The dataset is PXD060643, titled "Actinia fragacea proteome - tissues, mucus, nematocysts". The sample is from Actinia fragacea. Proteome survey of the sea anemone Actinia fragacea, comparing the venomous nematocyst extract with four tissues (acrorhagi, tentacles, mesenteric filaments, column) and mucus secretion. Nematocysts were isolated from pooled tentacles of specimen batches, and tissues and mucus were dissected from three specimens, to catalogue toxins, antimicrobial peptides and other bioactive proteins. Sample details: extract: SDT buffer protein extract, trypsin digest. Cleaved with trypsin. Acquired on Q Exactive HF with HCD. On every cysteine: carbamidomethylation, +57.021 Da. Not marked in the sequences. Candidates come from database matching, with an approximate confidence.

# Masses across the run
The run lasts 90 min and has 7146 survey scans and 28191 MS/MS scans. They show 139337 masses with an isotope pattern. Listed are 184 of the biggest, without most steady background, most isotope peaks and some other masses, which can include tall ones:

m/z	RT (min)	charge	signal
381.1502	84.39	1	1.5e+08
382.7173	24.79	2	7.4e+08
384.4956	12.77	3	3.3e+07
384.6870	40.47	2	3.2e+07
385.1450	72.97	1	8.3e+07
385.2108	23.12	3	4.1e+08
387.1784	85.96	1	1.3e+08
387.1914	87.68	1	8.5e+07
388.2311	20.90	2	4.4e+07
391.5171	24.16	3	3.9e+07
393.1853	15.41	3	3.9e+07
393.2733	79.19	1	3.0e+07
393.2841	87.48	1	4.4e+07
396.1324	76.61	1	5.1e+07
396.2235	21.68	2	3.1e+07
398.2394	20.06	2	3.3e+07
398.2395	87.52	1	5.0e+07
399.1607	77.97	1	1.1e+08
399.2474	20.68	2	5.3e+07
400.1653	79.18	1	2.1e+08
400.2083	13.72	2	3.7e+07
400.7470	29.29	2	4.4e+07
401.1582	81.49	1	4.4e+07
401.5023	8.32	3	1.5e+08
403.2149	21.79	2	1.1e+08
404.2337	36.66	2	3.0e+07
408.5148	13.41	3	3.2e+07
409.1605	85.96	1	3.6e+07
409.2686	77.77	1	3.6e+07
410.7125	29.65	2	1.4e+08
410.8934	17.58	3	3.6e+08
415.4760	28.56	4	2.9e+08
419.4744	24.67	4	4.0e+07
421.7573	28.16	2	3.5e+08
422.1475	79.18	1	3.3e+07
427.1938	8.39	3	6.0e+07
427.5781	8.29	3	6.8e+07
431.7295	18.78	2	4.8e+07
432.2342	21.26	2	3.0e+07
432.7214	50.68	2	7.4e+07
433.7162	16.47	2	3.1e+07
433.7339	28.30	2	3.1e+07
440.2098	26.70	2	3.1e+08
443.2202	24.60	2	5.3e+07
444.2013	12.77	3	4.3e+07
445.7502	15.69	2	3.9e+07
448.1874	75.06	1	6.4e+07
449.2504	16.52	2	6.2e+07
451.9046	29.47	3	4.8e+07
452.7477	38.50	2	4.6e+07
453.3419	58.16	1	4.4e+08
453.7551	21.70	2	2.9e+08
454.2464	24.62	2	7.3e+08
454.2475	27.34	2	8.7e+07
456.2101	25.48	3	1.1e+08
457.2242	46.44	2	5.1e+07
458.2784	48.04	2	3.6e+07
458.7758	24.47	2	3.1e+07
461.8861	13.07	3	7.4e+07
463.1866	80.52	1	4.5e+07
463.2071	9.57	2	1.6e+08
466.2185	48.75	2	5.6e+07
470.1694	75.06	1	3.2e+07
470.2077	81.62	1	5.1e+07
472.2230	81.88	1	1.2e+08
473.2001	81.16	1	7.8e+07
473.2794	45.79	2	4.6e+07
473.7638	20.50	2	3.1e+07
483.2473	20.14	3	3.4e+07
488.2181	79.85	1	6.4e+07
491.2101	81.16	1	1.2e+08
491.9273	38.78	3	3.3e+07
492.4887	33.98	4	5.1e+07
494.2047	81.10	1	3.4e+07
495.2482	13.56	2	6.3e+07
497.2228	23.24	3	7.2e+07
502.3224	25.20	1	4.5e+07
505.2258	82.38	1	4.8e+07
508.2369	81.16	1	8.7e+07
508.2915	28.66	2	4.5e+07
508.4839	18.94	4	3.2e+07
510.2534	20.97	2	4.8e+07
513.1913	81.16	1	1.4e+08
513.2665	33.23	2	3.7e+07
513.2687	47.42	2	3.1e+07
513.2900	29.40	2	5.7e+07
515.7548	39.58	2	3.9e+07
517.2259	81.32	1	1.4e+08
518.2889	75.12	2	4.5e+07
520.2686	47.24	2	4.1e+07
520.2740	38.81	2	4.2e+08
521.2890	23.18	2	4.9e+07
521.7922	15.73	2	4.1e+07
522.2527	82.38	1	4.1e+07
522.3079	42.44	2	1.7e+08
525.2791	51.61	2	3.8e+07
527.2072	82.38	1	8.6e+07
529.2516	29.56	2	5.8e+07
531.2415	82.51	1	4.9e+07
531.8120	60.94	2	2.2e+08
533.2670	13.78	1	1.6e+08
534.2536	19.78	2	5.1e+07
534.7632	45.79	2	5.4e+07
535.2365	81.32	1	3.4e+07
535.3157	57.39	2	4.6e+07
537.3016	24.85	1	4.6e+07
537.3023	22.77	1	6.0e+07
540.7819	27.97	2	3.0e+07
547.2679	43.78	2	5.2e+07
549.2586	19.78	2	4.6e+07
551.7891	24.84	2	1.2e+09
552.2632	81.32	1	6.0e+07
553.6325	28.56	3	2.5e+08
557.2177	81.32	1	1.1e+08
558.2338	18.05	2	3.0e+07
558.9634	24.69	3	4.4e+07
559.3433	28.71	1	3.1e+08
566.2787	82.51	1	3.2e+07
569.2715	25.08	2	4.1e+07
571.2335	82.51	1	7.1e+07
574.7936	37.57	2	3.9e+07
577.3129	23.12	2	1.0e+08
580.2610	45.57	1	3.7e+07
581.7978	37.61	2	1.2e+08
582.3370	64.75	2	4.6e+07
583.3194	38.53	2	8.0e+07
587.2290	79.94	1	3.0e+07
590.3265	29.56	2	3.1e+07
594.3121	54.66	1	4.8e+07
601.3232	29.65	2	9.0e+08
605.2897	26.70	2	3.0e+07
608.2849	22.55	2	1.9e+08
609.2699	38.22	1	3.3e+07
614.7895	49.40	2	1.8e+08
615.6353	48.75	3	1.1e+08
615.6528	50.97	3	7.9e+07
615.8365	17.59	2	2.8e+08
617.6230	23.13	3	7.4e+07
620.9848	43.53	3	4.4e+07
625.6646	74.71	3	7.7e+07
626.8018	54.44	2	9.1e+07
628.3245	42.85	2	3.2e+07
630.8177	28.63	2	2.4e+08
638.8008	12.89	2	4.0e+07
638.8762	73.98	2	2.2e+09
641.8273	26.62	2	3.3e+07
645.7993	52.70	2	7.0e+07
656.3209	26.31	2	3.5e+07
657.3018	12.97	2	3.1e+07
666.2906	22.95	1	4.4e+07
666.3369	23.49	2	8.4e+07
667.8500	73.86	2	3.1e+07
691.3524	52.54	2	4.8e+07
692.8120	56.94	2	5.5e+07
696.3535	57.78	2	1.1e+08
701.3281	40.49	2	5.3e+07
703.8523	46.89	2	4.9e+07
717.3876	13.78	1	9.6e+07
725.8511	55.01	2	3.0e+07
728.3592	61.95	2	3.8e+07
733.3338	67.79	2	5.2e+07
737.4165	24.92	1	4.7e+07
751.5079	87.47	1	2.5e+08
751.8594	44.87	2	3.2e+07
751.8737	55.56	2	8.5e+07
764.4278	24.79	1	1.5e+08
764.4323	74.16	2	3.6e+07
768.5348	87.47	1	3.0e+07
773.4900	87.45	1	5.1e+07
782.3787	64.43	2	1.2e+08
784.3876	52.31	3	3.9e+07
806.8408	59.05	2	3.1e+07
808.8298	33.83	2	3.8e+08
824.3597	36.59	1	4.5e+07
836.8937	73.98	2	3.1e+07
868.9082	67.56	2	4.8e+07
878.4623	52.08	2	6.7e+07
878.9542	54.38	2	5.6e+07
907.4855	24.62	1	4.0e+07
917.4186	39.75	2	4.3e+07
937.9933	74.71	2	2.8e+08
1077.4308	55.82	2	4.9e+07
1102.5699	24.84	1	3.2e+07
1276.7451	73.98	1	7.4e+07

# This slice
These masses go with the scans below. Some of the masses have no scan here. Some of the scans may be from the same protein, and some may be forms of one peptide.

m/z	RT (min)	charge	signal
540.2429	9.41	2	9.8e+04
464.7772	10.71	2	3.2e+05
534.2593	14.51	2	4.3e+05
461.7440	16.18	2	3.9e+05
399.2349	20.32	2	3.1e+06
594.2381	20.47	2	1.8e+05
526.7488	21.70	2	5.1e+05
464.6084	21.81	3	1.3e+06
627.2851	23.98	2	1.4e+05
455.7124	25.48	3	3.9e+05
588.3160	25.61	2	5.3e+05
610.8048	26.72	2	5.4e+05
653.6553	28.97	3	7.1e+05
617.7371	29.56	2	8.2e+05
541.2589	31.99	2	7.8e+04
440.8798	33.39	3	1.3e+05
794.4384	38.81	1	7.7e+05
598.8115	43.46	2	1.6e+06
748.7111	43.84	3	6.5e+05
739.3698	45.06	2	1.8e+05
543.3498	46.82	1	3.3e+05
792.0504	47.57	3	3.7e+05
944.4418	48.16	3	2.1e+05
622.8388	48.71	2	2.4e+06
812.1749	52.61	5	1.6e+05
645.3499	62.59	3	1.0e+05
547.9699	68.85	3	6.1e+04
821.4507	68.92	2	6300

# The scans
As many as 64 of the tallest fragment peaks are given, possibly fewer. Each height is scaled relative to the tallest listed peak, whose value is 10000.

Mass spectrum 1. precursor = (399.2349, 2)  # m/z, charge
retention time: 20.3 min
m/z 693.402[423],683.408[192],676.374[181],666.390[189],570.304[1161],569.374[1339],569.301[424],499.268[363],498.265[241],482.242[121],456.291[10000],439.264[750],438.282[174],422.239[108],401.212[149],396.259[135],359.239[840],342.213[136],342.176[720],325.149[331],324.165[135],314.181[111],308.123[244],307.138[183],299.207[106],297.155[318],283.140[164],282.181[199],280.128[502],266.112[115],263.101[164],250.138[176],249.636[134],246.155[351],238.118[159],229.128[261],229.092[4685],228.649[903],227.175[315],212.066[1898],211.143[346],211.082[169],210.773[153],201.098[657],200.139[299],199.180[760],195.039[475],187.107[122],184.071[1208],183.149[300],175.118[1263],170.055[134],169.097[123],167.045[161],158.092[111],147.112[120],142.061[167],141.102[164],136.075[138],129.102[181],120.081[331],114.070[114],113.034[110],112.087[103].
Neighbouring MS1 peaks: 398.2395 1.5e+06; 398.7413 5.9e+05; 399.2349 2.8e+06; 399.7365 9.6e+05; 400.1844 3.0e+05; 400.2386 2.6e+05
Fragment ions:
| m/z | ion |
|---|---|
| 112.087 | imm(R-NH3) |
| 158.092 | y1-NH3 |
| 175.118 | y1 |
| 183.149 | internal-PI-CO |
| 200.139 | a2 |
| 201.098 | internal-NN-CO |
| 211.143 | internal-PI |
| 228.649 | y4^2+ |
| 229.092 | internal-NN |
| 229.128 | y2-NH3 |
| 246.155 | y2 |
| 282.181 | internal-PIA |
| 314.181 | a3 |
| 324.165 | b3-H2O |
| 325.149 | b3-NH3 |
| 342.176 | b3 |
| 342.213 | y3-NH3 |
| 359.239 | y3 |
| 438.282 | y4-H2O |
| 439.264 | y4-NH3 |
| 456.291 | y4 |
Best hit: INNPIAR
Probability correct: 90%

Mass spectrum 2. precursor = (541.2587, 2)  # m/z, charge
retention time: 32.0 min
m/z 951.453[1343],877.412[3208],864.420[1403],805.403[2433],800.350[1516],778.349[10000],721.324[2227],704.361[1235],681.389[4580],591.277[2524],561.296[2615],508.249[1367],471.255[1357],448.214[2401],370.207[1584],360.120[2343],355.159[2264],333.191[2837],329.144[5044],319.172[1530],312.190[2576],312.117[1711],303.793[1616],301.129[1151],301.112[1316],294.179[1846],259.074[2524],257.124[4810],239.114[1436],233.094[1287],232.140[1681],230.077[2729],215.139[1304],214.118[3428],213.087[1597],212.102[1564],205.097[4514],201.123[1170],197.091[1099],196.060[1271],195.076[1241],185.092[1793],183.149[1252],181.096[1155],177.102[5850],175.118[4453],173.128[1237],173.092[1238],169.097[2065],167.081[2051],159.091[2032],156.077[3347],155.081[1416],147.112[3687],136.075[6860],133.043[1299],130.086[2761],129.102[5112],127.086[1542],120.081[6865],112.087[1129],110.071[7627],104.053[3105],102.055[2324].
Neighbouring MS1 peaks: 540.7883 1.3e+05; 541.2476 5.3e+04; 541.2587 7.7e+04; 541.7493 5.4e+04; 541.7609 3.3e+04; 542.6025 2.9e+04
Fragment ions:
| m/z | ion |
|---|---|
| 102.055 | imm(E) |
| 112.087 | imm(R-NH3) |
| 120.081 | imm(F) |
| 133.043 | imm(C(cam)) |
| 175.118 | y1 |
| 177.102 | a2 |
| 205.097 | b2 |
| 232.140 | y2 |
| 319.172 | y3 |
| 448.214 | y4 |
| 561.296 | y5 |
| 721.324 | y6 |
| 778.349 | y7 |
| 877.412 | y8 |
Best hit: GFVGCIESGR
Probability correct: 99%

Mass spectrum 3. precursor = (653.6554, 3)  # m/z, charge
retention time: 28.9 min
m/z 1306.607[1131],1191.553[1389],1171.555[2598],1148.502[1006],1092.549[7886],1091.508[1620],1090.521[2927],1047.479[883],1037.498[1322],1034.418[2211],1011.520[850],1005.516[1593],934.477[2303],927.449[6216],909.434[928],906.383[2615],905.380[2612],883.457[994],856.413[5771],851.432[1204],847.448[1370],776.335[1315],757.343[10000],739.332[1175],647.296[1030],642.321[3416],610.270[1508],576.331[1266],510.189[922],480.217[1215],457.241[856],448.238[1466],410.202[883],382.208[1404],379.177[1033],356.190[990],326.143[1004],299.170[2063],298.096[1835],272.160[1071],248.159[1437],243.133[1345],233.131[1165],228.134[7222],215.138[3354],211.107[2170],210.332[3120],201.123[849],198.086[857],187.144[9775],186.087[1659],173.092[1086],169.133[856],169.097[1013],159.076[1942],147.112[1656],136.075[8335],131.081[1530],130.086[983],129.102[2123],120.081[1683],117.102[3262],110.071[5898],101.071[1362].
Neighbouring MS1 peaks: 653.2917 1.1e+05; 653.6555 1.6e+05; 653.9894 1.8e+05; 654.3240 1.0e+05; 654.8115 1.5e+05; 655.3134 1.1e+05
Fragment ions:
| m/z | ion |
|---|---|
| 101.071 | imm(Q) |
| 110.071 | imm(H) |
| 129.102 | y1-H2O |
| 130.086 | y1-NH3 |
| 136.075 | imm(Y) |
| 147.112 | y1 |
| 186.087 | internal-AN |
| 211.107 | b2-NH3 |
| 228.134 | b2 |
| 248.159 | y2 |
| 299.170 | b3 |
| 356.190 | internal-ANLG |
| 379.177 | y7^2+ |
| 448.238 | y4 |
| 642.321 | y6 |
| 739.332 | y7-H2O |
| 757.343 | y7 |
| 851.432 | b9-H2O |
| 856.413 | y8 |
| 909.434 | y9-H2O |
| 927.449 | y9 |
| 1090.521 | y10 |
| 1191.553 | y11 |
Best hit: VQANLGANTYAVN(deam)GHAETK
Probability correct: 99%

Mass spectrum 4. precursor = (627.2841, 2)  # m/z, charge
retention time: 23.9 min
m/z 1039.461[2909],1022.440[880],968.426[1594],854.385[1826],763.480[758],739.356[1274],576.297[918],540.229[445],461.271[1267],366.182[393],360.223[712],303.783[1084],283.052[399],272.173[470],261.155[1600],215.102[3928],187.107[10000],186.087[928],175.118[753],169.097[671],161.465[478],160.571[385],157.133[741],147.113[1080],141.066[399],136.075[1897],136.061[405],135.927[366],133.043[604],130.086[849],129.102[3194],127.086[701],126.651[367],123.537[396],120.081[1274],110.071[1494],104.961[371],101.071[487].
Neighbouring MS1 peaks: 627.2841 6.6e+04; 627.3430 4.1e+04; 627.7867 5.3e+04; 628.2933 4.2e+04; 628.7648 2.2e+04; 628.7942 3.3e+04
Fragment ions:
| m/z | ion |
|---|---|
| 129.102 | y1-H2O |
| 130.086 | y1-NH3 |
| 136.075 | imm(Y) |
| 147.113 | y1 |
| 186.087 | internal-AN |
| 187.107 | a2 |
| 215.102 | b2 |
| 261.155 | y2 |
| 360.223 | y3 |
| 461.271 | y4 |
| 576.297 | y5 |
| 739.356 | y6 |
| 854.385 | y7 |
| 968.426 | y8 |
| 1022.440 | y9-NH3 |
| 1039.461 | y9 |
Best hit: DVANDYDTVNK
Probability correct: 99%

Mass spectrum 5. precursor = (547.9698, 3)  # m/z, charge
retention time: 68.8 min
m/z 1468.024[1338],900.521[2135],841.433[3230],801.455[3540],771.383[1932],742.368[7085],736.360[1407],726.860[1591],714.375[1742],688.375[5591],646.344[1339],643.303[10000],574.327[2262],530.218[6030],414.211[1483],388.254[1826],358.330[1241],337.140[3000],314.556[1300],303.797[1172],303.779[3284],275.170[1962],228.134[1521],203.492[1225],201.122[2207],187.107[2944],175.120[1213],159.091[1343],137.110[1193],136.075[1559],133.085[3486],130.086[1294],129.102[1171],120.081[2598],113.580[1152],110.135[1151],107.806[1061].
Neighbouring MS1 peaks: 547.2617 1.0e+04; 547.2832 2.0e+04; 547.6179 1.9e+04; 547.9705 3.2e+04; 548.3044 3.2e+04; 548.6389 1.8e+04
Fragment ions:
| m/z | ion |
|---|---|
| 129.102 | y1-H2O |
| 130.086 | y1-NH3 |
| 159.091 | imm(W) |
| 201.122 | y2-NH3 |
| 228.134 | internal-LN |
| 275.170 | y3 |
| 388.254 | y4 |
| 414.211 | internal-LNW |
| 530.218 | b4 |
| 574.327 | y5 |
| 643.303 | b5 |
| 688.375 | y6 |
| 714.375 | a6 |
| 742.368 | b6 |
| 801.455 | y7 |
| 841.433 | b7 |
| 900.521 | y8 |
Best hit: RDEELVVLNWLGAK
Probability correct: 99%

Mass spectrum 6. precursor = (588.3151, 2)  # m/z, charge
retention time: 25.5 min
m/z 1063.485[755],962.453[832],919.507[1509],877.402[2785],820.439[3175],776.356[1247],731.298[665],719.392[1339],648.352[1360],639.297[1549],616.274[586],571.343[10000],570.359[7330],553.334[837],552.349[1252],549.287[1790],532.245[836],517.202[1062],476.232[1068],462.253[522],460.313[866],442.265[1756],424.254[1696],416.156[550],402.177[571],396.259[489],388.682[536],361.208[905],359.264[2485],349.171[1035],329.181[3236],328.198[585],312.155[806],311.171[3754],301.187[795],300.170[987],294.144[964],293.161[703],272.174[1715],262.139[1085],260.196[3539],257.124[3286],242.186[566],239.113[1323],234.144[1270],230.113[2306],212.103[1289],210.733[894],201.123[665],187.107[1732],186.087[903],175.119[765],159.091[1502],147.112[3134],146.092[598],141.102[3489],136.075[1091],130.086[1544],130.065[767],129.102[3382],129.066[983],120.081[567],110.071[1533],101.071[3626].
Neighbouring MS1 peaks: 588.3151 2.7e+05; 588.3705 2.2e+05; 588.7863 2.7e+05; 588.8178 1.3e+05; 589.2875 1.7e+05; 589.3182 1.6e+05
Fragment ions:
| m/z | ion |
|---|---|
| 101.071 | a2 |
| 129.066 | b2 |
| 129.102 | y1-H2O |
| 130.086 | y1-NH3 |
| 147.112 | y1 |
| 234.144 | y2 |
| 239.113 | b3-H2O |
| 257.124 | b3 |
| 311.171 | internal-QVT-H2O |
| 329.181 | internal-QVT |
| 349.171 | y3 |
| 462.253 | y4 |
| 549.287 | y5 |
| 648.352 | y6 |
| 719.392 | y7 |
| 820.439 | y8 |
| 919.507 | y9 |
Best hit: AGQVTAVSLDSK
Probability correct: 99%
Likely co-fragmented peptide: IWTHYDVDK (2+), giving y2 262.139, b2 300.170, y3 361.208, y4 476.232, y5 639.297, y6 776.356, y7 877.402, y8 1063.485

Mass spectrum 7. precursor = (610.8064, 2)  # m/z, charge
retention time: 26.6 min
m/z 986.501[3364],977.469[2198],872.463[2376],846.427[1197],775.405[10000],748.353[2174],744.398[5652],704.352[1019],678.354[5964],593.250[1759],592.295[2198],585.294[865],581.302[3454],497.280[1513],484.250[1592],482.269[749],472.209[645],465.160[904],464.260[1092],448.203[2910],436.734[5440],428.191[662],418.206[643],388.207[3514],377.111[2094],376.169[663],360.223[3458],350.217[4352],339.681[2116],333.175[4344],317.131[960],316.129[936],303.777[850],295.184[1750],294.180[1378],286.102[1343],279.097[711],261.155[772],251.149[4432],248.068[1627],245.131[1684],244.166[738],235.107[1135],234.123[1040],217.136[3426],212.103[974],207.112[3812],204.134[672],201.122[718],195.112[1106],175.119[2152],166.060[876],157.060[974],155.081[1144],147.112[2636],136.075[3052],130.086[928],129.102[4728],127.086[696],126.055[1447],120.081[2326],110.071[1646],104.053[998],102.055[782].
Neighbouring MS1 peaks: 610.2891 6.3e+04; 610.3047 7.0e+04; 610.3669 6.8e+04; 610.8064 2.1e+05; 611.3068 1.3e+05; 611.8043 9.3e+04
Fragment ions:
| m/z | ion |
|---|---|
| 120.081 | imm(F) |
| 175.119 | y1 |
| 207.112 | a2 |
| 212.103 | internal-GGP |
| 235.107 | b2 |
| 339.681 | y6^2+ |
| 388.207 | y7^2+ |
| 428.191 | b5-H2O |
| 436.734 | y8^2+ |
| 484.250 | y4 |
| 581.302 | y5 |
| 678.354 | y6 |
| 775.405 | y7 |
| 872.463 | y8 |
| 986.501 | y10 |
Best hit: SFGGPPPPPPDR
Probability correct: 99%

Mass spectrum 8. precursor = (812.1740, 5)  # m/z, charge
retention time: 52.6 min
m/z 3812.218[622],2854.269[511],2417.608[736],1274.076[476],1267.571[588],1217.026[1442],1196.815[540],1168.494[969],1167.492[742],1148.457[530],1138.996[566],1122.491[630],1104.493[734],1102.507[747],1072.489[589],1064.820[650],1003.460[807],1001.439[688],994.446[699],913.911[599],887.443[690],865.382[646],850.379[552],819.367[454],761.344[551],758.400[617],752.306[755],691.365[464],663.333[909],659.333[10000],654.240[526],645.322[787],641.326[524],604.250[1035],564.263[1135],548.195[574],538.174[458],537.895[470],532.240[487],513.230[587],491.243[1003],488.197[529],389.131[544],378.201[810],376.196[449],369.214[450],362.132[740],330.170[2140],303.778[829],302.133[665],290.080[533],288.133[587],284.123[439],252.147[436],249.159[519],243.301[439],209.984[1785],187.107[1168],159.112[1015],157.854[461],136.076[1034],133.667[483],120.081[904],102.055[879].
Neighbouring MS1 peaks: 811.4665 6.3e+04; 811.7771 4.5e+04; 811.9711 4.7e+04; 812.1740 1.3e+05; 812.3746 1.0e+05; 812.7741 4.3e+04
Fragment ions:
| m/z | ion |
|---|---|
| 102.055 | imm(E) |
| 120.081 | imm(F) |
| 136.076 | imm(Y) |
| 159.112 | a2 |
| 187.107 | b2 |
| 284.123 | b3-H2O |
| 290.080 | internal-CE |
| 302.133 | b3 |
| 330.170 | y6^2+ |
| 378.201 | internal-TYI |
| 389.131 | internal-SDAD |
| 488.197 | b5 |
| 491.243 | y4 |
| 513.230 | internal-PASQE |
| 641.326 | y6-H2O |
| 659.333 | y6 |
| 752.306 | b7 |
| 758.400 | y7 |
| 865.382 | b8 |
| 887.443 | y8 |
| 1001.439 | b18^2+ |
| 1003.460 | b10-H2O |
| 1104.493 | y10 |
| 2854.269 | y25-H2O |
Best hit: VSDADTYIVGYN(deam)PHAEMHTAHHMLLFGCEVPASQEK with an M+1 precursor
Probability correct: 65%
Other candidates: VSDADTYIVGYNPHAEMHTAHHMLLFGCEVPASQEK with an M+2 precursor - 25%
Either deamidation, or the instrument picked a heavier isotope.

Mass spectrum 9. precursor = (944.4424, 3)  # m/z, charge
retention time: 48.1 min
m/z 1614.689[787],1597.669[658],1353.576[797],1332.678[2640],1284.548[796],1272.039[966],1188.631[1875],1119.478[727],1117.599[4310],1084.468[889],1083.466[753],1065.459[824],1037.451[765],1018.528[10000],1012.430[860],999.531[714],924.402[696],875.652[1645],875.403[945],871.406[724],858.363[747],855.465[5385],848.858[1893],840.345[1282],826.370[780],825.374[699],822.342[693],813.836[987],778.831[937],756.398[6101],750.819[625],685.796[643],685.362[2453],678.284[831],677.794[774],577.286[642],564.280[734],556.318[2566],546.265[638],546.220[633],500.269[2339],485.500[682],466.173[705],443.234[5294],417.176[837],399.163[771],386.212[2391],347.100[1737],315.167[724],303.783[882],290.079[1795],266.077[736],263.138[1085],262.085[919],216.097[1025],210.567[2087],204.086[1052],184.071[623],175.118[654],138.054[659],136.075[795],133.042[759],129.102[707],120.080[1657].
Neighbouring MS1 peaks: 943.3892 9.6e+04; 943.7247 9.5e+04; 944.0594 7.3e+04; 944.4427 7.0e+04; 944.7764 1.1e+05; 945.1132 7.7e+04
Fragment ions:
| m/z | ion |
|---|---|
| 120.080 | imm(F) |
| 136.075 | imm(Y) |
| 175.118 | y1 |
| 216.097 | internal-SQ |
| 263.138 | internal-VY |
| 315.167 | internal-GSAV |
| 386.212 | y3 |
| 417.176 | b4-H2O |
| 443.234 | y4 |
| 546.220 | b5-H2O |
| 556.318 | y5 |
| 685.362 | y6 |
| 756.398 | y7 |
| 778.831 | b15^2+ |
| 813.836 | b16-NH3^2+ |
| 822.342 | b16^2+ |
| 848.858 | b17-H2O^2+ |
| 855.465 | y8 |
| 1012.430 | b9 |
| 1018.528 | y9 |
| 1065.459 | b10-H2O |
| 1083.466 | b10 |
| 1084.468 | b10 isotope |
| 1117.599 | y10 |
| 1188.631 | y11 |
| 1284.548 | b12 |
| 1332.678 | y13 |
| 1353.576 | b13-H2O |
Best hit: EGFTEPHDVASNSQGSAVYVAEIGPNR
Probability correct: 99%

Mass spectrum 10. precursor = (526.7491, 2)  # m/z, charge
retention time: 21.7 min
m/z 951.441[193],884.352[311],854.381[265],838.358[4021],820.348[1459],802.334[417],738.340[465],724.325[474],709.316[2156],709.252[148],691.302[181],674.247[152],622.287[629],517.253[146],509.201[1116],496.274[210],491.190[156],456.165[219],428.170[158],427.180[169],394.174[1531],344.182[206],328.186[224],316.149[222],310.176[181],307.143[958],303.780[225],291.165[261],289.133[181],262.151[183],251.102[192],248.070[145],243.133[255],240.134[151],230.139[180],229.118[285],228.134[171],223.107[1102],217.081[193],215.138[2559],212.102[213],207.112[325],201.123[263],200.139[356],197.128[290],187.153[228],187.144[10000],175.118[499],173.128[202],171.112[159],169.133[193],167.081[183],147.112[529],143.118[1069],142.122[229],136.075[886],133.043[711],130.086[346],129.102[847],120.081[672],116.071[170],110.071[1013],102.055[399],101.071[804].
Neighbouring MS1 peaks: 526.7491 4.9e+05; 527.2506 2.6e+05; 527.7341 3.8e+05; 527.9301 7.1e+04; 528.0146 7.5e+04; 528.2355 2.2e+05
Fragment ions:
| m/z | ion |
|---|---|
| 102.055 | imm(E) |
| 129.102 | y1-H2O |
| 130.086 | y1-NH3 |
| 133.043 | imm(C(cam)) |
| 147.112 | y1 |
| 173.128 | internal-SL-CO |
| 187.144 | a2 |
| 197.128 | b2-H2O |
| 201.123 | internal-SL |
| 215.138 | b2 |
| 217.081 | internal-ES |
| 229.118 | internal-LD |
| 243.133 | internal-LE |
| 248.070 | internal-SC |
| 289.133 | y2-H2O |
| 307.143 | y2 |
| 316.149 | internal-SLD |
| 344.182 | b3 |
| 394.174 | y3 |
| 491.190 | y4-H2O |
| 509.201 | y4 |
| 622.287 | y5 |
| 691.302 | y6-H2O |
| 709.316 | y6 |
| 820.348 | y7-H2O |
| 838.358 | y7 |
| 951.441 | y8 |
Best hit: TLESLDSCK
Probability correct: 99%

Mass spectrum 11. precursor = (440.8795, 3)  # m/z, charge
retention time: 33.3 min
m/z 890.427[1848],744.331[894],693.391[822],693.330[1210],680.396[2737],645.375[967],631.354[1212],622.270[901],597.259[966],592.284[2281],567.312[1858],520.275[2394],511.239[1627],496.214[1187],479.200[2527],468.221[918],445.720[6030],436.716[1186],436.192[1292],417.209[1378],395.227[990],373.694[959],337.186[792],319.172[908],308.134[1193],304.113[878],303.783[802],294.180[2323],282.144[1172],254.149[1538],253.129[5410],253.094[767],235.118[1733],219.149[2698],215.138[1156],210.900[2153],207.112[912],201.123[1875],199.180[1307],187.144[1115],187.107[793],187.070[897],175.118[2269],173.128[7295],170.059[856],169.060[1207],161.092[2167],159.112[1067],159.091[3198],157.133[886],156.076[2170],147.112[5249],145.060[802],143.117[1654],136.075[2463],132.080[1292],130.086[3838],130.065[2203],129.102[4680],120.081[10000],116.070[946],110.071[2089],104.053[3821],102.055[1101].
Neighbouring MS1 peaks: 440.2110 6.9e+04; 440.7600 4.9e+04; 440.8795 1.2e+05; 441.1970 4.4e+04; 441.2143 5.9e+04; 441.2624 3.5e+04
Fragment ions:
| m/z | ion |
|---|---|
| 102.055 | a1 |
| 104.053 | imm(M) |
| 110.071 | imm(H) |
| 120.081 | imm(F) |
| 129.102 | y1-H2O |
| 130.086 | y1-NH3 |
| 147.112 | y1 |
| 169.060 | b2-H2O |
| 187.070 | b2 |
| 282.144 | b3-H2O |
| 294.180 | y2 |
| 373.694 | y6^2+ |
| 395.227 | y3 |
| 417.209 | y7^2+ |
| 436.716 | y8-H2O^2+ |
| 445.720 | y8^2+ |
| 511.239 | y9^2+ |
| 631.354 | y5 |
| 890.427 | y8 |
Best hit: EGIMGSDHVTFK
Probability correct: 99%

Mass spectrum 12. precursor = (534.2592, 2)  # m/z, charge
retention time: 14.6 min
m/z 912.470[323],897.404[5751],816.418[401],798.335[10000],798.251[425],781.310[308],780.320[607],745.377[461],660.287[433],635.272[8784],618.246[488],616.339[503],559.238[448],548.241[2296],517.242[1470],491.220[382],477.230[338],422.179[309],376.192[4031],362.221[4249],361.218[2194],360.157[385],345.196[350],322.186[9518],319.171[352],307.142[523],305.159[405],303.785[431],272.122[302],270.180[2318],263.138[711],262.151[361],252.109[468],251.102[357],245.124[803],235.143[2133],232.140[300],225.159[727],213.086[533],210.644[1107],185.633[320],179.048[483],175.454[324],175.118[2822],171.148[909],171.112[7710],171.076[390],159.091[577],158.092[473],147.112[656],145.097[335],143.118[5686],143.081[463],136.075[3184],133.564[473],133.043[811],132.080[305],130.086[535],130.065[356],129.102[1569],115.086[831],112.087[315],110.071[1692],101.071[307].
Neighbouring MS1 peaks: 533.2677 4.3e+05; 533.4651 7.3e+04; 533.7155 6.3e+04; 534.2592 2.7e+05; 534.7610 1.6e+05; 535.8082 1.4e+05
Fragment ions:
| m/z | ion |
|---|---|
| 112.087 | imm(R-NH3) |
| 136.075 | imm(Y) |
| 143.118 | a2 |
| 158.092 | y1-NH3 |
| 171.112 | b2 |
| 175.118 | y1 |
| 232.140 | y2 |
| 235.143 | internal-VY-CO |
| 251.102 | internal-YS |
| 263.138 | internal-VY |
| 270.180 | b3 |
| 376.192 | y4 |
| 491.220 | y5 |
| 548.241 | y6 |
| 618.246 | y7-NH3 |
| 635.272 | y7 |
| 780.320 | y8-H2O |
| 781.310 | y8-NH3 |
| 798.335 | y8 |
| 897.404 | y9 |
Best hit: AVVYSGDSGGR
Probability correct: 99%

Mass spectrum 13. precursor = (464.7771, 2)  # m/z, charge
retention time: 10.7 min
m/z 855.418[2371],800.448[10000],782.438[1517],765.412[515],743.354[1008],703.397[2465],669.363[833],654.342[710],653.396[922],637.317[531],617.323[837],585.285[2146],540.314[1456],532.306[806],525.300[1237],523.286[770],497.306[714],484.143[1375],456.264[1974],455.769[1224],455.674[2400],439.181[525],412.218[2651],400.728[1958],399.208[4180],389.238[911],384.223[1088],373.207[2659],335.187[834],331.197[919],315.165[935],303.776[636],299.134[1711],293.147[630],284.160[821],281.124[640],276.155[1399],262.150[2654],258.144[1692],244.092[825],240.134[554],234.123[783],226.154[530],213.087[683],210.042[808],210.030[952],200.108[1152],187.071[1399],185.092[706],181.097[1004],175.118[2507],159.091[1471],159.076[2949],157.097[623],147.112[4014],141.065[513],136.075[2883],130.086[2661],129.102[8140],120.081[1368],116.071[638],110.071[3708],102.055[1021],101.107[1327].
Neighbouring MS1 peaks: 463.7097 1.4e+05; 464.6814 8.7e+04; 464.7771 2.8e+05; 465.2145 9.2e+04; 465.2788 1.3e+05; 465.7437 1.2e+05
Fragment ions:
| m/z | ion |
|---|---|
| 101.107 | a1 |
| 102.055 | imm(E) |
| 129.102 | y1-H2O |
| 130.086 | y1-NH3 |
| 147.112 | y1 |
| 226.154 | b2 |
| 258.144 | y2-H2O |
| 262.150 | b5-NH3^2+ |
| 276.155 | y2 |
| 315.165 | internal-LSN |
| 389.238 | y3 |
| 400.728 | y7^2+ |
| 412.218 | internal-PLSN |
| 455.769 | precursor-H2O^2+ |
| 456.264 | precursor-NH3^2+ |
| 523.286 | b5-NH3 |
| 525.300 | internal-PLSNL |
| 540.314 | b5 |
| 653.396 | b6 |
| 654.342 | internal-PLSNLE |
| 703.397 | y6 |
| 765.412 | b7-NH3 |
| 782.438 | b7 |
| 800.448 | y7 |
Best hit: KPLSNLEK
Probability correct: 40%
Other candidates: KPLSNELK - 35%; something unlisted - 25%
These differ by one swap of neighbours.

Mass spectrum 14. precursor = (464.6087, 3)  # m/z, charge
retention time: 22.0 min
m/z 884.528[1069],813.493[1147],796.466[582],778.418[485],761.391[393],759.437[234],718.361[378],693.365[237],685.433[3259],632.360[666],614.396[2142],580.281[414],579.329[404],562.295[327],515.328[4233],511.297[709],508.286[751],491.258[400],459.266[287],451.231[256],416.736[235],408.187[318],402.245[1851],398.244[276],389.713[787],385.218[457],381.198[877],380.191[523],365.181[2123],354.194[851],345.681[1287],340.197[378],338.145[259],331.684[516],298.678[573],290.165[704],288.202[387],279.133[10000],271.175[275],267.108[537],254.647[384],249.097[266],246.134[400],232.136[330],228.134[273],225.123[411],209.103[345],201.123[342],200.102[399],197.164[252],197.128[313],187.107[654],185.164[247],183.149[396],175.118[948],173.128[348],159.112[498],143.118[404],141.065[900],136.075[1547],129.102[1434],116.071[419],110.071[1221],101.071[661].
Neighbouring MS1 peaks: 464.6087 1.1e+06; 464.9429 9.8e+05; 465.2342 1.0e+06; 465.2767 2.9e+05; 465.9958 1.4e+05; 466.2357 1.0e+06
Fragment ions:
| m/z | ion |
|---|---|
| 101.071 | imm(Q) |
| 110.071 | imm(H) |
| 175.118 | y1 |
| 200.102 | internal-AQ |
| 209.103 | internal-HA |
| 228.134 | internal-IN |
| 246.134 | b4-NH3^2+ |
| 249.097 | internal-EH-H2O |
| 254.647 | b4^2+ |
| 267.108 | internal-EH |
| 271.175 | y2-NH3 |
| 288.202 | y2 |
| 290.165 | b5^2+ |
| 338.145 | internal-EHA |
| 345.681 | b6-NH3^2+ |
| 354.194 | b6^2+ |
| 380.191 | internal-LEH |
| 381.198 | b7-NH3^2+ |
| 385.218 | y3-NH3 |
| 389.713 | b7^2+ |
| 402.245 | y3 |
| 451.231 | internal-LEHA |
| 491.258 | b4-NH3 |
| 508.286 | b4 |
| 511.297 | y9^2+ |
| 515.328 | y4 |
| 562.295 | b5-NH3 |
| 614.396 | y5 |
| 632.360 | y11^2+ |
| 685.433 | y6 |
| 761.391 | b7-NH3 |
| 778.418 | b7 |
| 796.466 | y7-NH3 |
| 813.493 | y7 |
| 884.528 | y8 |
Best hit: KLEHAQAVINLR
Probability correct: 99%

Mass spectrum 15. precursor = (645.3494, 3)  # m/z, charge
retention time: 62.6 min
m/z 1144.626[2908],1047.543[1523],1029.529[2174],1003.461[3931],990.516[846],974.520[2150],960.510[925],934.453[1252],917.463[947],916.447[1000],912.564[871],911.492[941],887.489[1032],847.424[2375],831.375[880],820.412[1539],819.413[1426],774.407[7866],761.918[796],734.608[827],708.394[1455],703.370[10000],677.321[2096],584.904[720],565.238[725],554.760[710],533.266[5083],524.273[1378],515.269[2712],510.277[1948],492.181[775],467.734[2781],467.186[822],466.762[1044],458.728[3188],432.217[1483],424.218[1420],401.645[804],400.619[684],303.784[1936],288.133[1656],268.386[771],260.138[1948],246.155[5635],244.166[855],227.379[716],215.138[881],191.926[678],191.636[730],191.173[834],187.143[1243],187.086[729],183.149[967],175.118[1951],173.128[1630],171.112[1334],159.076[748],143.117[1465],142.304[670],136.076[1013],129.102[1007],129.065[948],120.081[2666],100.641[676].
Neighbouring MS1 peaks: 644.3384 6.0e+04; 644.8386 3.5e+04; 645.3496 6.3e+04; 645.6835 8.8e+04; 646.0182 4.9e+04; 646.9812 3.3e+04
Fragment ions:
| m/z | ion |
|---|---|
| 129.065 | internal-AG |
| 143.117 | internal-IG-CO |
| 171.112 | internal-IG |
| 175.118 | y1 |
| 183.149 | a2 |
| 187.143 | internal-LT-CO |
| 215.138 | internal-LT |
| 246.155 | y2 |
| 424.218 | b8^2+ |
| 432.217 | y4 |
| 467.186 | internal-VDDH |
| 515.269 | b10-H2O^2+ |
| 524.273 | b10^2+ |
| 533.266 | y5 |
| 677.321 | b6 |
| 703.370 | y7 |
| 774.407 | y8 |
| 847.424 | b8 |
| 887.489 | y9 |
| 960.510 | b9 |
| 974.520 | y10 |
| 1029.529 | b10-H2O |
| 1047.543 | b10 |
| 1144.626 | y12 |
Best hit: LPVDDHIGISIAGLTADAR
Probability correct: 99%

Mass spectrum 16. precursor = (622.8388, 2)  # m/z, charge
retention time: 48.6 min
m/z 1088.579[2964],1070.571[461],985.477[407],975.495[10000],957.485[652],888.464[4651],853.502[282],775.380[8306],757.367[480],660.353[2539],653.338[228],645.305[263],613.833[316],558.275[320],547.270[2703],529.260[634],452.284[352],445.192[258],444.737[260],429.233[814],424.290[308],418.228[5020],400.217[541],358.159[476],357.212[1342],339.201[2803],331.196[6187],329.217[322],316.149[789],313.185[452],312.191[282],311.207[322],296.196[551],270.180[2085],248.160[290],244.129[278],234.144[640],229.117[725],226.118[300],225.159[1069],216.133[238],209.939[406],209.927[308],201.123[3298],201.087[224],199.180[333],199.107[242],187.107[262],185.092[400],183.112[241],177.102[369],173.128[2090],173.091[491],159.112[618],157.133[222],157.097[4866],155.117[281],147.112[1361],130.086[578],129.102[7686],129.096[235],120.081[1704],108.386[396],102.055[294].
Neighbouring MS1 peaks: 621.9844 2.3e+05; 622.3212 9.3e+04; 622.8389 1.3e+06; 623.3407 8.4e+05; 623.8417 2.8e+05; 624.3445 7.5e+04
Fragment ions:
| m/z | ion |
|---|---|
| 102.055 | imm(E) |
| 129.102 | a2 |
| 130.086 | y1-NH3 |
| 147.112 | y1 |
| 157.097 | b2 |
| 173.128 | internal-LS-CO |
| 183.112 | internal-LS-H2O |
| 185.092 | internal-SP |
| 201.123 | internal-LS |
| 216.133 | y2-H2O |
| 229.117 | internal-ID |
| 234.144 | y2 |
| 270.180 | b3 |
| 313.185 | y3-H2O |
| 316.149 | internal-SID |
| 329.217 | a4 |
| 331.196 | y3 |
| 339.201 | b4-H2O |
| 357.212 | b4 |
| 358.159 | internal-DIE |
| 400.217 | y4-H2O |
| 418.228 | y4 |
| 429.233 | internal-LSID |
| 444.737 | y8^2+ |
| 445.192 | internal-DIES |
| 452.284 | b5-H2O |
| 529.260 | y5-H2O |
| 547.270 | y5 |
| 613.833 | precursor-H2O^2+ |
| 660.353 | y6 |
| 757.367 | y7-H2O |
| 775.380 | y7 |
| 888.464 | y8 |
| 957.485 | y9-H2O |
| 975.495 | y9 |
| 1070.571 | y10-H2O |
| 1088.579 | y10 |
Best hit: GVLSIDIESPSK
Probability correct: 99%

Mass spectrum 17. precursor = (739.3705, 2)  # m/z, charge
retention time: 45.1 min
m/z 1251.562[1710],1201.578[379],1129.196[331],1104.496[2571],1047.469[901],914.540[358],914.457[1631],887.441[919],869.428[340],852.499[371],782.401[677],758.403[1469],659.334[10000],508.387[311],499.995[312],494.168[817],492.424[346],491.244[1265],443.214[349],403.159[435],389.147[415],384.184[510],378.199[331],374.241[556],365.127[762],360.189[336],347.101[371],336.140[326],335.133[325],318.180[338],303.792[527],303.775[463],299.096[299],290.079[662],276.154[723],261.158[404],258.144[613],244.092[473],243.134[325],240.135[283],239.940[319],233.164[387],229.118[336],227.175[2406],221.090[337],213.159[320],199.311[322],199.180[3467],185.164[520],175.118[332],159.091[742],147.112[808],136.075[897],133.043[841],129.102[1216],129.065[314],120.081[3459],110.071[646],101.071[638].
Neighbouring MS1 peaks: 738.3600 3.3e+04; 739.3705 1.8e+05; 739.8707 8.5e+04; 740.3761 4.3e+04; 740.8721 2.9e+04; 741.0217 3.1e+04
Fragment ions:
| m/z | ion |
|---|---|
| 101.071 | imm(Q) |
| 120.081 | imm(F) |
| 129.102 | y1-H2O |
| 133.043 | imm(C(cam)) |
| 147.112 | y1 |
| 199.180 | a2 |
| 227.175 | b2 |
| 229.118 | internal-EV |
| 233.164 | internal-LF-CO |
| 258.144 | y2-H2O |
| 261.158 | internal-LF |
| 276.154 | y2 |
| 290.079 | internal-CE |
| 318.180 | internal-LFG |
| 347.101 | internal-GCE |
| 365.127 | internal-FGC |
| 374.241 | b3 |
| 384.184 | internal-PASQ |
| 389.147 | internal-CEV |
| 491.244 | y4 |
| 494.168 | internal-FGCE |
| 659.334 | y6 |
| 758.403 | y7 |
| 869.428 | y8-H2O |
| 887.441 | y8 |
| 1047.469 | y9 |
| 1104.496 | y10 |
| 1251.562 | y11 |
Best hit: LLFGCEVPASQEK
Probability correct: 99%

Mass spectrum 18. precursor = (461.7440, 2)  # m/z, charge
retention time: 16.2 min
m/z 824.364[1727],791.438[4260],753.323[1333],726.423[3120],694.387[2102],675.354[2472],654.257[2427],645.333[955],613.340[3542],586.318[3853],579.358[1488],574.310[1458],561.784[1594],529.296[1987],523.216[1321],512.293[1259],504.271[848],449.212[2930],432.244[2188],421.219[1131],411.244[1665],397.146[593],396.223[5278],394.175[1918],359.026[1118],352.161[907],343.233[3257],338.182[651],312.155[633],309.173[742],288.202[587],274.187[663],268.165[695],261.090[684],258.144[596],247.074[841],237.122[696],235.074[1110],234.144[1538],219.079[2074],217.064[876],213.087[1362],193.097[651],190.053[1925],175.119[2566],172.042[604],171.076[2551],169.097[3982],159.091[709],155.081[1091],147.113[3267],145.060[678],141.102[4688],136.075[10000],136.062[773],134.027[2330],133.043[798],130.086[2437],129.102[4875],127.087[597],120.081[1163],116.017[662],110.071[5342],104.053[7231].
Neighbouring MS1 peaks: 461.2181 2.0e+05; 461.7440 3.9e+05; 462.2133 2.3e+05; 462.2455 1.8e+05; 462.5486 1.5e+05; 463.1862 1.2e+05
Fragment ions:
| m/z | ion |
|---|---|
| 104.053 | imm(M) |
| 110.071 | imm(H) |
| 129.102 | y1-H2O |
| 130.086 | y1-NH3 |
| 147.113 | y1 |
| 312.155 | internal-PDV |
| 343.233 | y3 |
| 352.161 | internal-DVH |
| 396.223 | y7^2+ |
| 449.212 | internal-PDVH |
| 579.358 | y5 |
| 645.333 | internal-PDVHPV |
| 694.387 | y6 |
| 791.438 | y7 |
Best hit: MPDVHPVK
Probability correct: 99%

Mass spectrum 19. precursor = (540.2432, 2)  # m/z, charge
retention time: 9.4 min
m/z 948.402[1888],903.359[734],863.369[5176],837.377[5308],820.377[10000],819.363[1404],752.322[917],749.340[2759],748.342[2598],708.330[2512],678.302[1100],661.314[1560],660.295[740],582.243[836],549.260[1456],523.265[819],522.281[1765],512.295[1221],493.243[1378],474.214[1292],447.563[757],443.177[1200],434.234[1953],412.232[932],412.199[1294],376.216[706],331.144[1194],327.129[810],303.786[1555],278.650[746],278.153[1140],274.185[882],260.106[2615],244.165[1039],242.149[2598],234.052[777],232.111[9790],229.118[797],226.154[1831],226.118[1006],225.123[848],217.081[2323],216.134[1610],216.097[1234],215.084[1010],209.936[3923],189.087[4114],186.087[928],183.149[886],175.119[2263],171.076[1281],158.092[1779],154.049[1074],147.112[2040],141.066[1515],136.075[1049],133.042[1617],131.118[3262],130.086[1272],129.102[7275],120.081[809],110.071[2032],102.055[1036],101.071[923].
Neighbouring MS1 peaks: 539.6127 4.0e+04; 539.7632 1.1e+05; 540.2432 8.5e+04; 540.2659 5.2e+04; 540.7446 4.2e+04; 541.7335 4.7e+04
Fragment ions:
| m/z | ion |
|---|---|
| 102.055 | imm(E) |
| 133.042 | a1 |
| 158.092 | y1-NH3 |
| 175.119 | y1 |
| 232.111 | a2 |
| 242.149 | internal-VAA |
| 260.106 | b2 |
| 331.144 | b3 |
| 434.234 | y4 |
| 549.260 | y5 |
| 660.295 | y6-H2O |
| 678.302 | y6 |
| 749.340 | y7 |
| 820.377 | y8 |
Best hit: CVAAEDGTTR
Probability correct: 99%

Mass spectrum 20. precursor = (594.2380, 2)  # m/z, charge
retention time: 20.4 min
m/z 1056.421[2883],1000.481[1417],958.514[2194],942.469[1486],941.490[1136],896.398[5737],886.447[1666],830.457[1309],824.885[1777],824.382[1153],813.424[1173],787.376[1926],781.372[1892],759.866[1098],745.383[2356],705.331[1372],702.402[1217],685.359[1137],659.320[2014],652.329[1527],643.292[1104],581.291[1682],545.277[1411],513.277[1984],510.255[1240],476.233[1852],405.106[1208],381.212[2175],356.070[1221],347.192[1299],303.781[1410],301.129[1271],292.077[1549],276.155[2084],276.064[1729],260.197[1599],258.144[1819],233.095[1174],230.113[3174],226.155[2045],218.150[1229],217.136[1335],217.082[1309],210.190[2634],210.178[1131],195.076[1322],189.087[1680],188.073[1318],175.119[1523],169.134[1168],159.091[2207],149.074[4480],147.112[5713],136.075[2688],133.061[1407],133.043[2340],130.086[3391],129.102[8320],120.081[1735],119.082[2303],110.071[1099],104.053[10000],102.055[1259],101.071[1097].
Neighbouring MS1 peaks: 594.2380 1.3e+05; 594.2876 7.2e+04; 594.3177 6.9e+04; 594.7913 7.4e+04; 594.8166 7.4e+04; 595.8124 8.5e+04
Fragment ions:
| m/z | ion |
|---|---|
| 102.055 | imm(E) |
| 104.053 | imm(M) |
| 129.102 | y1-H2O |
| 130.086 | y1-NH3 |
| 133.043 | imm(C(cam)) |
| 136.075 | imm(Y) |
| 147.112 | y1 |
| 218.150 | y2 |
| 292.077 | b2 |
| 381.212 | y3 |
| 405.106 | internal-CDE |
| 510.255 | y4 |
| 581.291 | y5 |
| 652.329 | y6 |
| 781.372 | y7 |
| 896.398 | y8 |
| 1056.421 | y9 |
Best hit: MCDEAAEYAK
Probability correct: 99%

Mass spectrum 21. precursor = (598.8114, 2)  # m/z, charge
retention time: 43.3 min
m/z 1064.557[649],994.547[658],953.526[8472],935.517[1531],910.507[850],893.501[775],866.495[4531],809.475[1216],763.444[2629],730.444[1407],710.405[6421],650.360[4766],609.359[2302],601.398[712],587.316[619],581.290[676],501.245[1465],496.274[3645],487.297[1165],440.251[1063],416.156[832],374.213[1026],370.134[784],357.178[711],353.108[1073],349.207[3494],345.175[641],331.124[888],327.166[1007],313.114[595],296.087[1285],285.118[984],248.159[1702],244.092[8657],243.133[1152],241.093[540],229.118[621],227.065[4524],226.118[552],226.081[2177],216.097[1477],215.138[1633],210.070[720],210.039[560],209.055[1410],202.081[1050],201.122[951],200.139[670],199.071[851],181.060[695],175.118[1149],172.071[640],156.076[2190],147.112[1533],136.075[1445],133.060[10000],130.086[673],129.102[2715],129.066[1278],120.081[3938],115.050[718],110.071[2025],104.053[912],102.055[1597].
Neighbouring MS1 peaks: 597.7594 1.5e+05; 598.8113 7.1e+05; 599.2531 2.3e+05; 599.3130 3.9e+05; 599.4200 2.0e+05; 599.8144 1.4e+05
Fragment ions:
| m/z | ion |
|---|---|
| 120.081 | imm(F) |
| 129.102 | y1-H2O |
| 130.086 | y1-NH3 |
| 147.112 | y1 |
| 201.122 | internal-VT |
| 215.138 | internal-TL |
| 216.097 | a2 |
| 226.081 | b2-H2O |
| 227.065 | b2-NH3 |
| 244.092 | b2 |
| 248.159 | y2 |
| 313.114 | b3-H2O |
| 331.124 | b3 |
| 345.175 | internal-SGVT |
| 349.207 | y3 |
| 370.134 | b4-H2O |
| 496.274 | y4 |
| 609.359 | y5 |
| 710.405 | y6 |
| 809.475 | y7 |
| 866.495 | y8 |
| 935.517 | y9-H2O |
| 953.526 | y9 |
| 1064.557 | y10-NH3 |
Best hit: DQSGVTLFTTK
Probability correct: 99%

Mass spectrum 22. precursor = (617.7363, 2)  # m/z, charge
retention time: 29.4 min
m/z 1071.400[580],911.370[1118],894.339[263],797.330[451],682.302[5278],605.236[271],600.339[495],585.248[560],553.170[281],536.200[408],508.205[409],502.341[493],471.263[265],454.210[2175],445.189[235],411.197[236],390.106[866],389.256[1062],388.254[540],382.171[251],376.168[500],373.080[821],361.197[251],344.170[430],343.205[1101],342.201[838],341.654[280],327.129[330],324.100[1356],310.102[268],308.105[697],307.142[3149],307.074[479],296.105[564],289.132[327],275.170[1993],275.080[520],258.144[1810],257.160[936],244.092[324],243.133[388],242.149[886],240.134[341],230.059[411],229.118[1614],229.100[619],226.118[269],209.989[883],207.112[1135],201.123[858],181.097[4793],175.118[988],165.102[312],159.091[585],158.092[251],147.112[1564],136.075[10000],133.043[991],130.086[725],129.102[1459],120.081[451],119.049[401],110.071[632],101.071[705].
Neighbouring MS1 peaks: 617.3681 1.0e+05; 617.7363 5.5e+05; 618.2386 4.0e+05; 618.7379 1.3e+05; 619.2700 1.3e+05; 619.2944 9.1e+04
Fragment ions:
| m/z | ion |
|---|---|
| 120.081 | imm(F) |
| 129.102 | y1-H2O |
| 130.086 | y1-NH3 |
| 133.043 | imm(C(cam)) |
| 136.075 | imm(Y) |
| 147.112 | y1 |
| 229.100 | internal-PM |
| 275.080 | internal-CN |
| 289.132 | y2-H2O |
| 296.105 | a2 |
| 307.142 | y2 |
| 308.105 | internal-FC |
| 324.100 | b2 |
| 327.129 | internal-NDP |
| 341.654 | y5^2+ |
| 376.168 | internal-PMF |
| 390.106 | internal-CND |
| 454.210 | y3 |
| 536.200 | y8^2+ |
| 553.170 | b4 |
| 585.248 | y4 |
| 682.302 | y5 |
| 797.330 | y6 |
| 894.339 | y7-NH3 |
| 911.370 | y7 |
| 1071.400 | y8 |
Best hit: YCNDPMFCK
Probability correct: 99%

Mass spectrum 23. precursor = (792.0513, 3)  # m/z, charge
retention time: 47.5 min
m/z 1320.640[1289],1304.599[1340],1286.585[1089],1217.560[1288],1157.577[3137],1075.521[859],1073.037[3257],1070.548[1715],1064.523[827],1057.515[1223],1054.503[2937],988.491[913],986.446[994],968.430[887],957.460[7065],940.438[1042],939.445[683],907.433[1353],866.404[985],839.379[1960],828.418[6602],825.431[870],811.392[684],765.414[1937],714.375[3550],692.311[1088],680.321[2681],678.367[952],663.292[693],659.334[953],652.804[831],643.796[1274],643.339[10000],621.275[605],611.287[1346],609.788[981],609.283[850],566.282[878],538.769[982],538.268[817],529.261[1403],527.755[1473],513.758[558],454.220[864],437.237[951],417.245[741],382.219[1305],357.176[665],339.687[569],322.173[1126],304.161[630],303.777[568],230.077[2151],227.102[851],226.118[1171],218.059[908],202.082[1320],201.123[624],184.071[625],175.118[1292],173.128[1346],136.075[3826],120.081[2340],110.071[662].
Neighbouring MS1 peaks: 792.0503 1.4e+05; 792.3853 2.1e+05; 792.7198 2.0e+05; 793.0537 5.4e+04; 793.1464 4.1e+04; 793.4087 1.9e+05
Fragment ions:
| m/z | ion |
|---|---|
| 120.081 | imm(F) |
| 136.075 | imm(Y) |
| 173.128 | internal-SI-CO |
| 175.118 | y1 |
| 201.123 | internal-SI |
| 202.082 | a2 |
| 226.118 | internal-PQ |
| 227.102 | internal-PE |
| 230.077 | b2 |
| 304.161 | y2 |
| 322.173 | y5^2+ |
| 357.176 | internal-IEN |
| 382.219 | internal-PQR |
| 417.245 | y3 |
| 454.220 | b8^2+ |
| 527.755 | b9^2+ |
| 529.261 | y4-NH3 |
| 609.283 | b10^2+ |
| 609.788 | b10^2+ isotope |
| 611.287 | b5 |
| 643.339 | y5 |
| 643.796 | b11-H2O^2+ |
| 652.804 | b11^2+ |
| 678.367 | internal-PQRPQA |
| 714.375 | y6 |
| 811.392 | y7-NH3 |
| 828.418 | y7 |
| 866.404 | b15^2+ |
| 907.433 | b8 |
| 939.445 | y8-H2O |
| 940.438 | y8-NH3 |
| 957.460 | y8 |
| 1054.503 | b9 |
| 1064.523 | y18-NH3^2+ |
| 1070.548 | y9 |
| 1073.037 | y18^2+ |
| 1157.577 | y10 |
| 1217.560 | b10 |
| 1286.585 | b11-H2O |
| 1304.599 | b11 |
| 1320.640 | y11 |
Best hit: NDPQRPQAFYSIENAPEIER
Probability correct: 99%

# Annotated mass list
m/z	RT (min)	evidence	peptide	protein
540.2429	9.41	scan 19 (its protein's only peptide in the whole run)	CVAAEDGTTR	Fibropellin-1-like isoform X1 (A0A6P8IZ07) (rests on one peptide)
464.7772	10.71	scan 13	KPLSNLEK (only a guess)	-
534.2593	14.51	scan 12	AVVYSGDSGGR	PC3-like endoprotease variant B (A0A6P8ITN1)
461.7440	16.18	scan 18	MPDVHPVK	Peptidyl-glycine alpha-amidating monooxygenase B-like isoform X1 (A0A6P8HEP5)
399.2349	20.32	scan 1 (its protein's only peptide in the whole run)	INNPIAR	glutathione transferase (A0A6P8J063) (rests on one peptide)
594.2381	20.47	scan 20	MCDEAAEYAK	Protein PRY1-like (A0A6P8I867)
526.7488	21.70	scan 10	TLESLDSCK	Utrophin-like isoform X1 (A0A6P8IRC9)
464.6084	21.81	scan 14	KLEHAQAVINLR	PC3-like endoprotease variant B (A0A6P8ITN1)
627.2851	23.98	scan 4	DVANDYDTVNK	Utrophin-like isoform X1 (A0A6P8IRC9)
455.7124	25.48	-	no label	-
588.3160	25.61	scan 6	AGQVTAVSLDSK	Peptidyl-glycine alpha-amidating monooxygenase B-like isoform X1 (A0A6P8HEP5)
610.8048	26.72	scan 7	SFGGPPPPPPDR	Basic proline-rich protein-like (A0A6P8I7J9)
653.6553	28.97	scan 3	VQANLGANTYAVN(deam)GHAETK	Transcription factor BTF3 (A0A6P8ISQ4)
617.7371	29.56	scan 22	YCNDPMFCK	PC3-like endoprotease variant B (A0A6P8ITN1)
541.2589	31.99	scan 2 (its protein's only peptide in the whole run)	GFVGCIESGR	Protein crumbs-like (A0A6P8HPW3) (rests on one peptide)
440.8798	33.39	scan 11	EGIMGSDHVTFK	Aldose 1-epimerase (A0A6P8I8F7)
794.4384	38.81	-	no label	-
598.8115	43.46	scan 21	DQSGVTLFTTK	Peptidyl-glycine alpha-amidating monooxygenase B-like isoform X1 (A0A6P8HEP5)
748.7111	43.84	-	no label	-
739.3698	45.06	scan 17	LLFGCEVPASQEK	Peptidyl-glycine alpha-amidating monooxygenase B-like isoform X1 (A0A6P8HEP5)
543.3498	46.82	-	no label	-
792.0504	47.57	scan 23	NDPQRPQAFYSIENAPEIER	Peptidyl-glycine alpha-amidating monooxygenase B-like isoform X1 (A0A6P8HEP5)
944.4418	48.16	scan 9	EGFTEPHDVASNSQGSAVYVAEIGPNR	Peptidyl-glycine alpha-amidating monooxygenase B-like isoform X1 (A0A6P8HEP5)
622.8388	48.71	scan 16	GVLSIDIESPSK	PC3-like endoprotease variant B (A0A6P8ITN1)
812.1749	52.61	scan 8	VSDADTYIVGYN(deam)PHAEMHTAHHMLLFGCEVPASQEK with an M+1 precursor (uncertain)	Peptidyl-glycine alpha-amidating monooxygenase B-like isoform X1 (A0A6P8HEP5)
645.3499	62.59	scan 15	LPVDDHIGISIAGLTADAR	Proteasome subunit alpha type (A0A6P8ICJ1)
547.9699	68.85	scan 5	RDEELVVLNWLGAK	Utrophin-like isoform X1 (A0A6P8IRC9)
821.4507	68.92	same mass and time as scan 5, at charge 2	RDEELVVLNWLGAK	Utrophin-like isoform X1 (A0A6P8IRC9)

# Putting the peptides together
- Scans 4, 5 and 10: 3 peptides of Utrophin-like isoform X1 (LOC116303924, A0A6P8IRC9, Actinia tenebrosa). These scans cover residues 361-369, 449-459 and 530-543 of its 762 residues.
- Scans 6, 8, 9, 17, 18, 21 and 23: 7 peptides of Peptidyl-glycine alpha-amidating monooxygenase B-like isoform X1 (LOC116290559, A0A6P8HEP5, Actinia tenebrosa). These scans cover residues 55-62, 73-108, 178-188, 261-280, 399-410 and 663-689 of its 696 residues.
- Scans 12, 14, 16 and 22: 4 peptides of PC3-like endoprotease variant B (LOC116304938, A0A6P8ITN1, Actinia tenebrosa). These scans cover residues 133-141, 363-373, 518-529 and 534-545 of its 695 residues.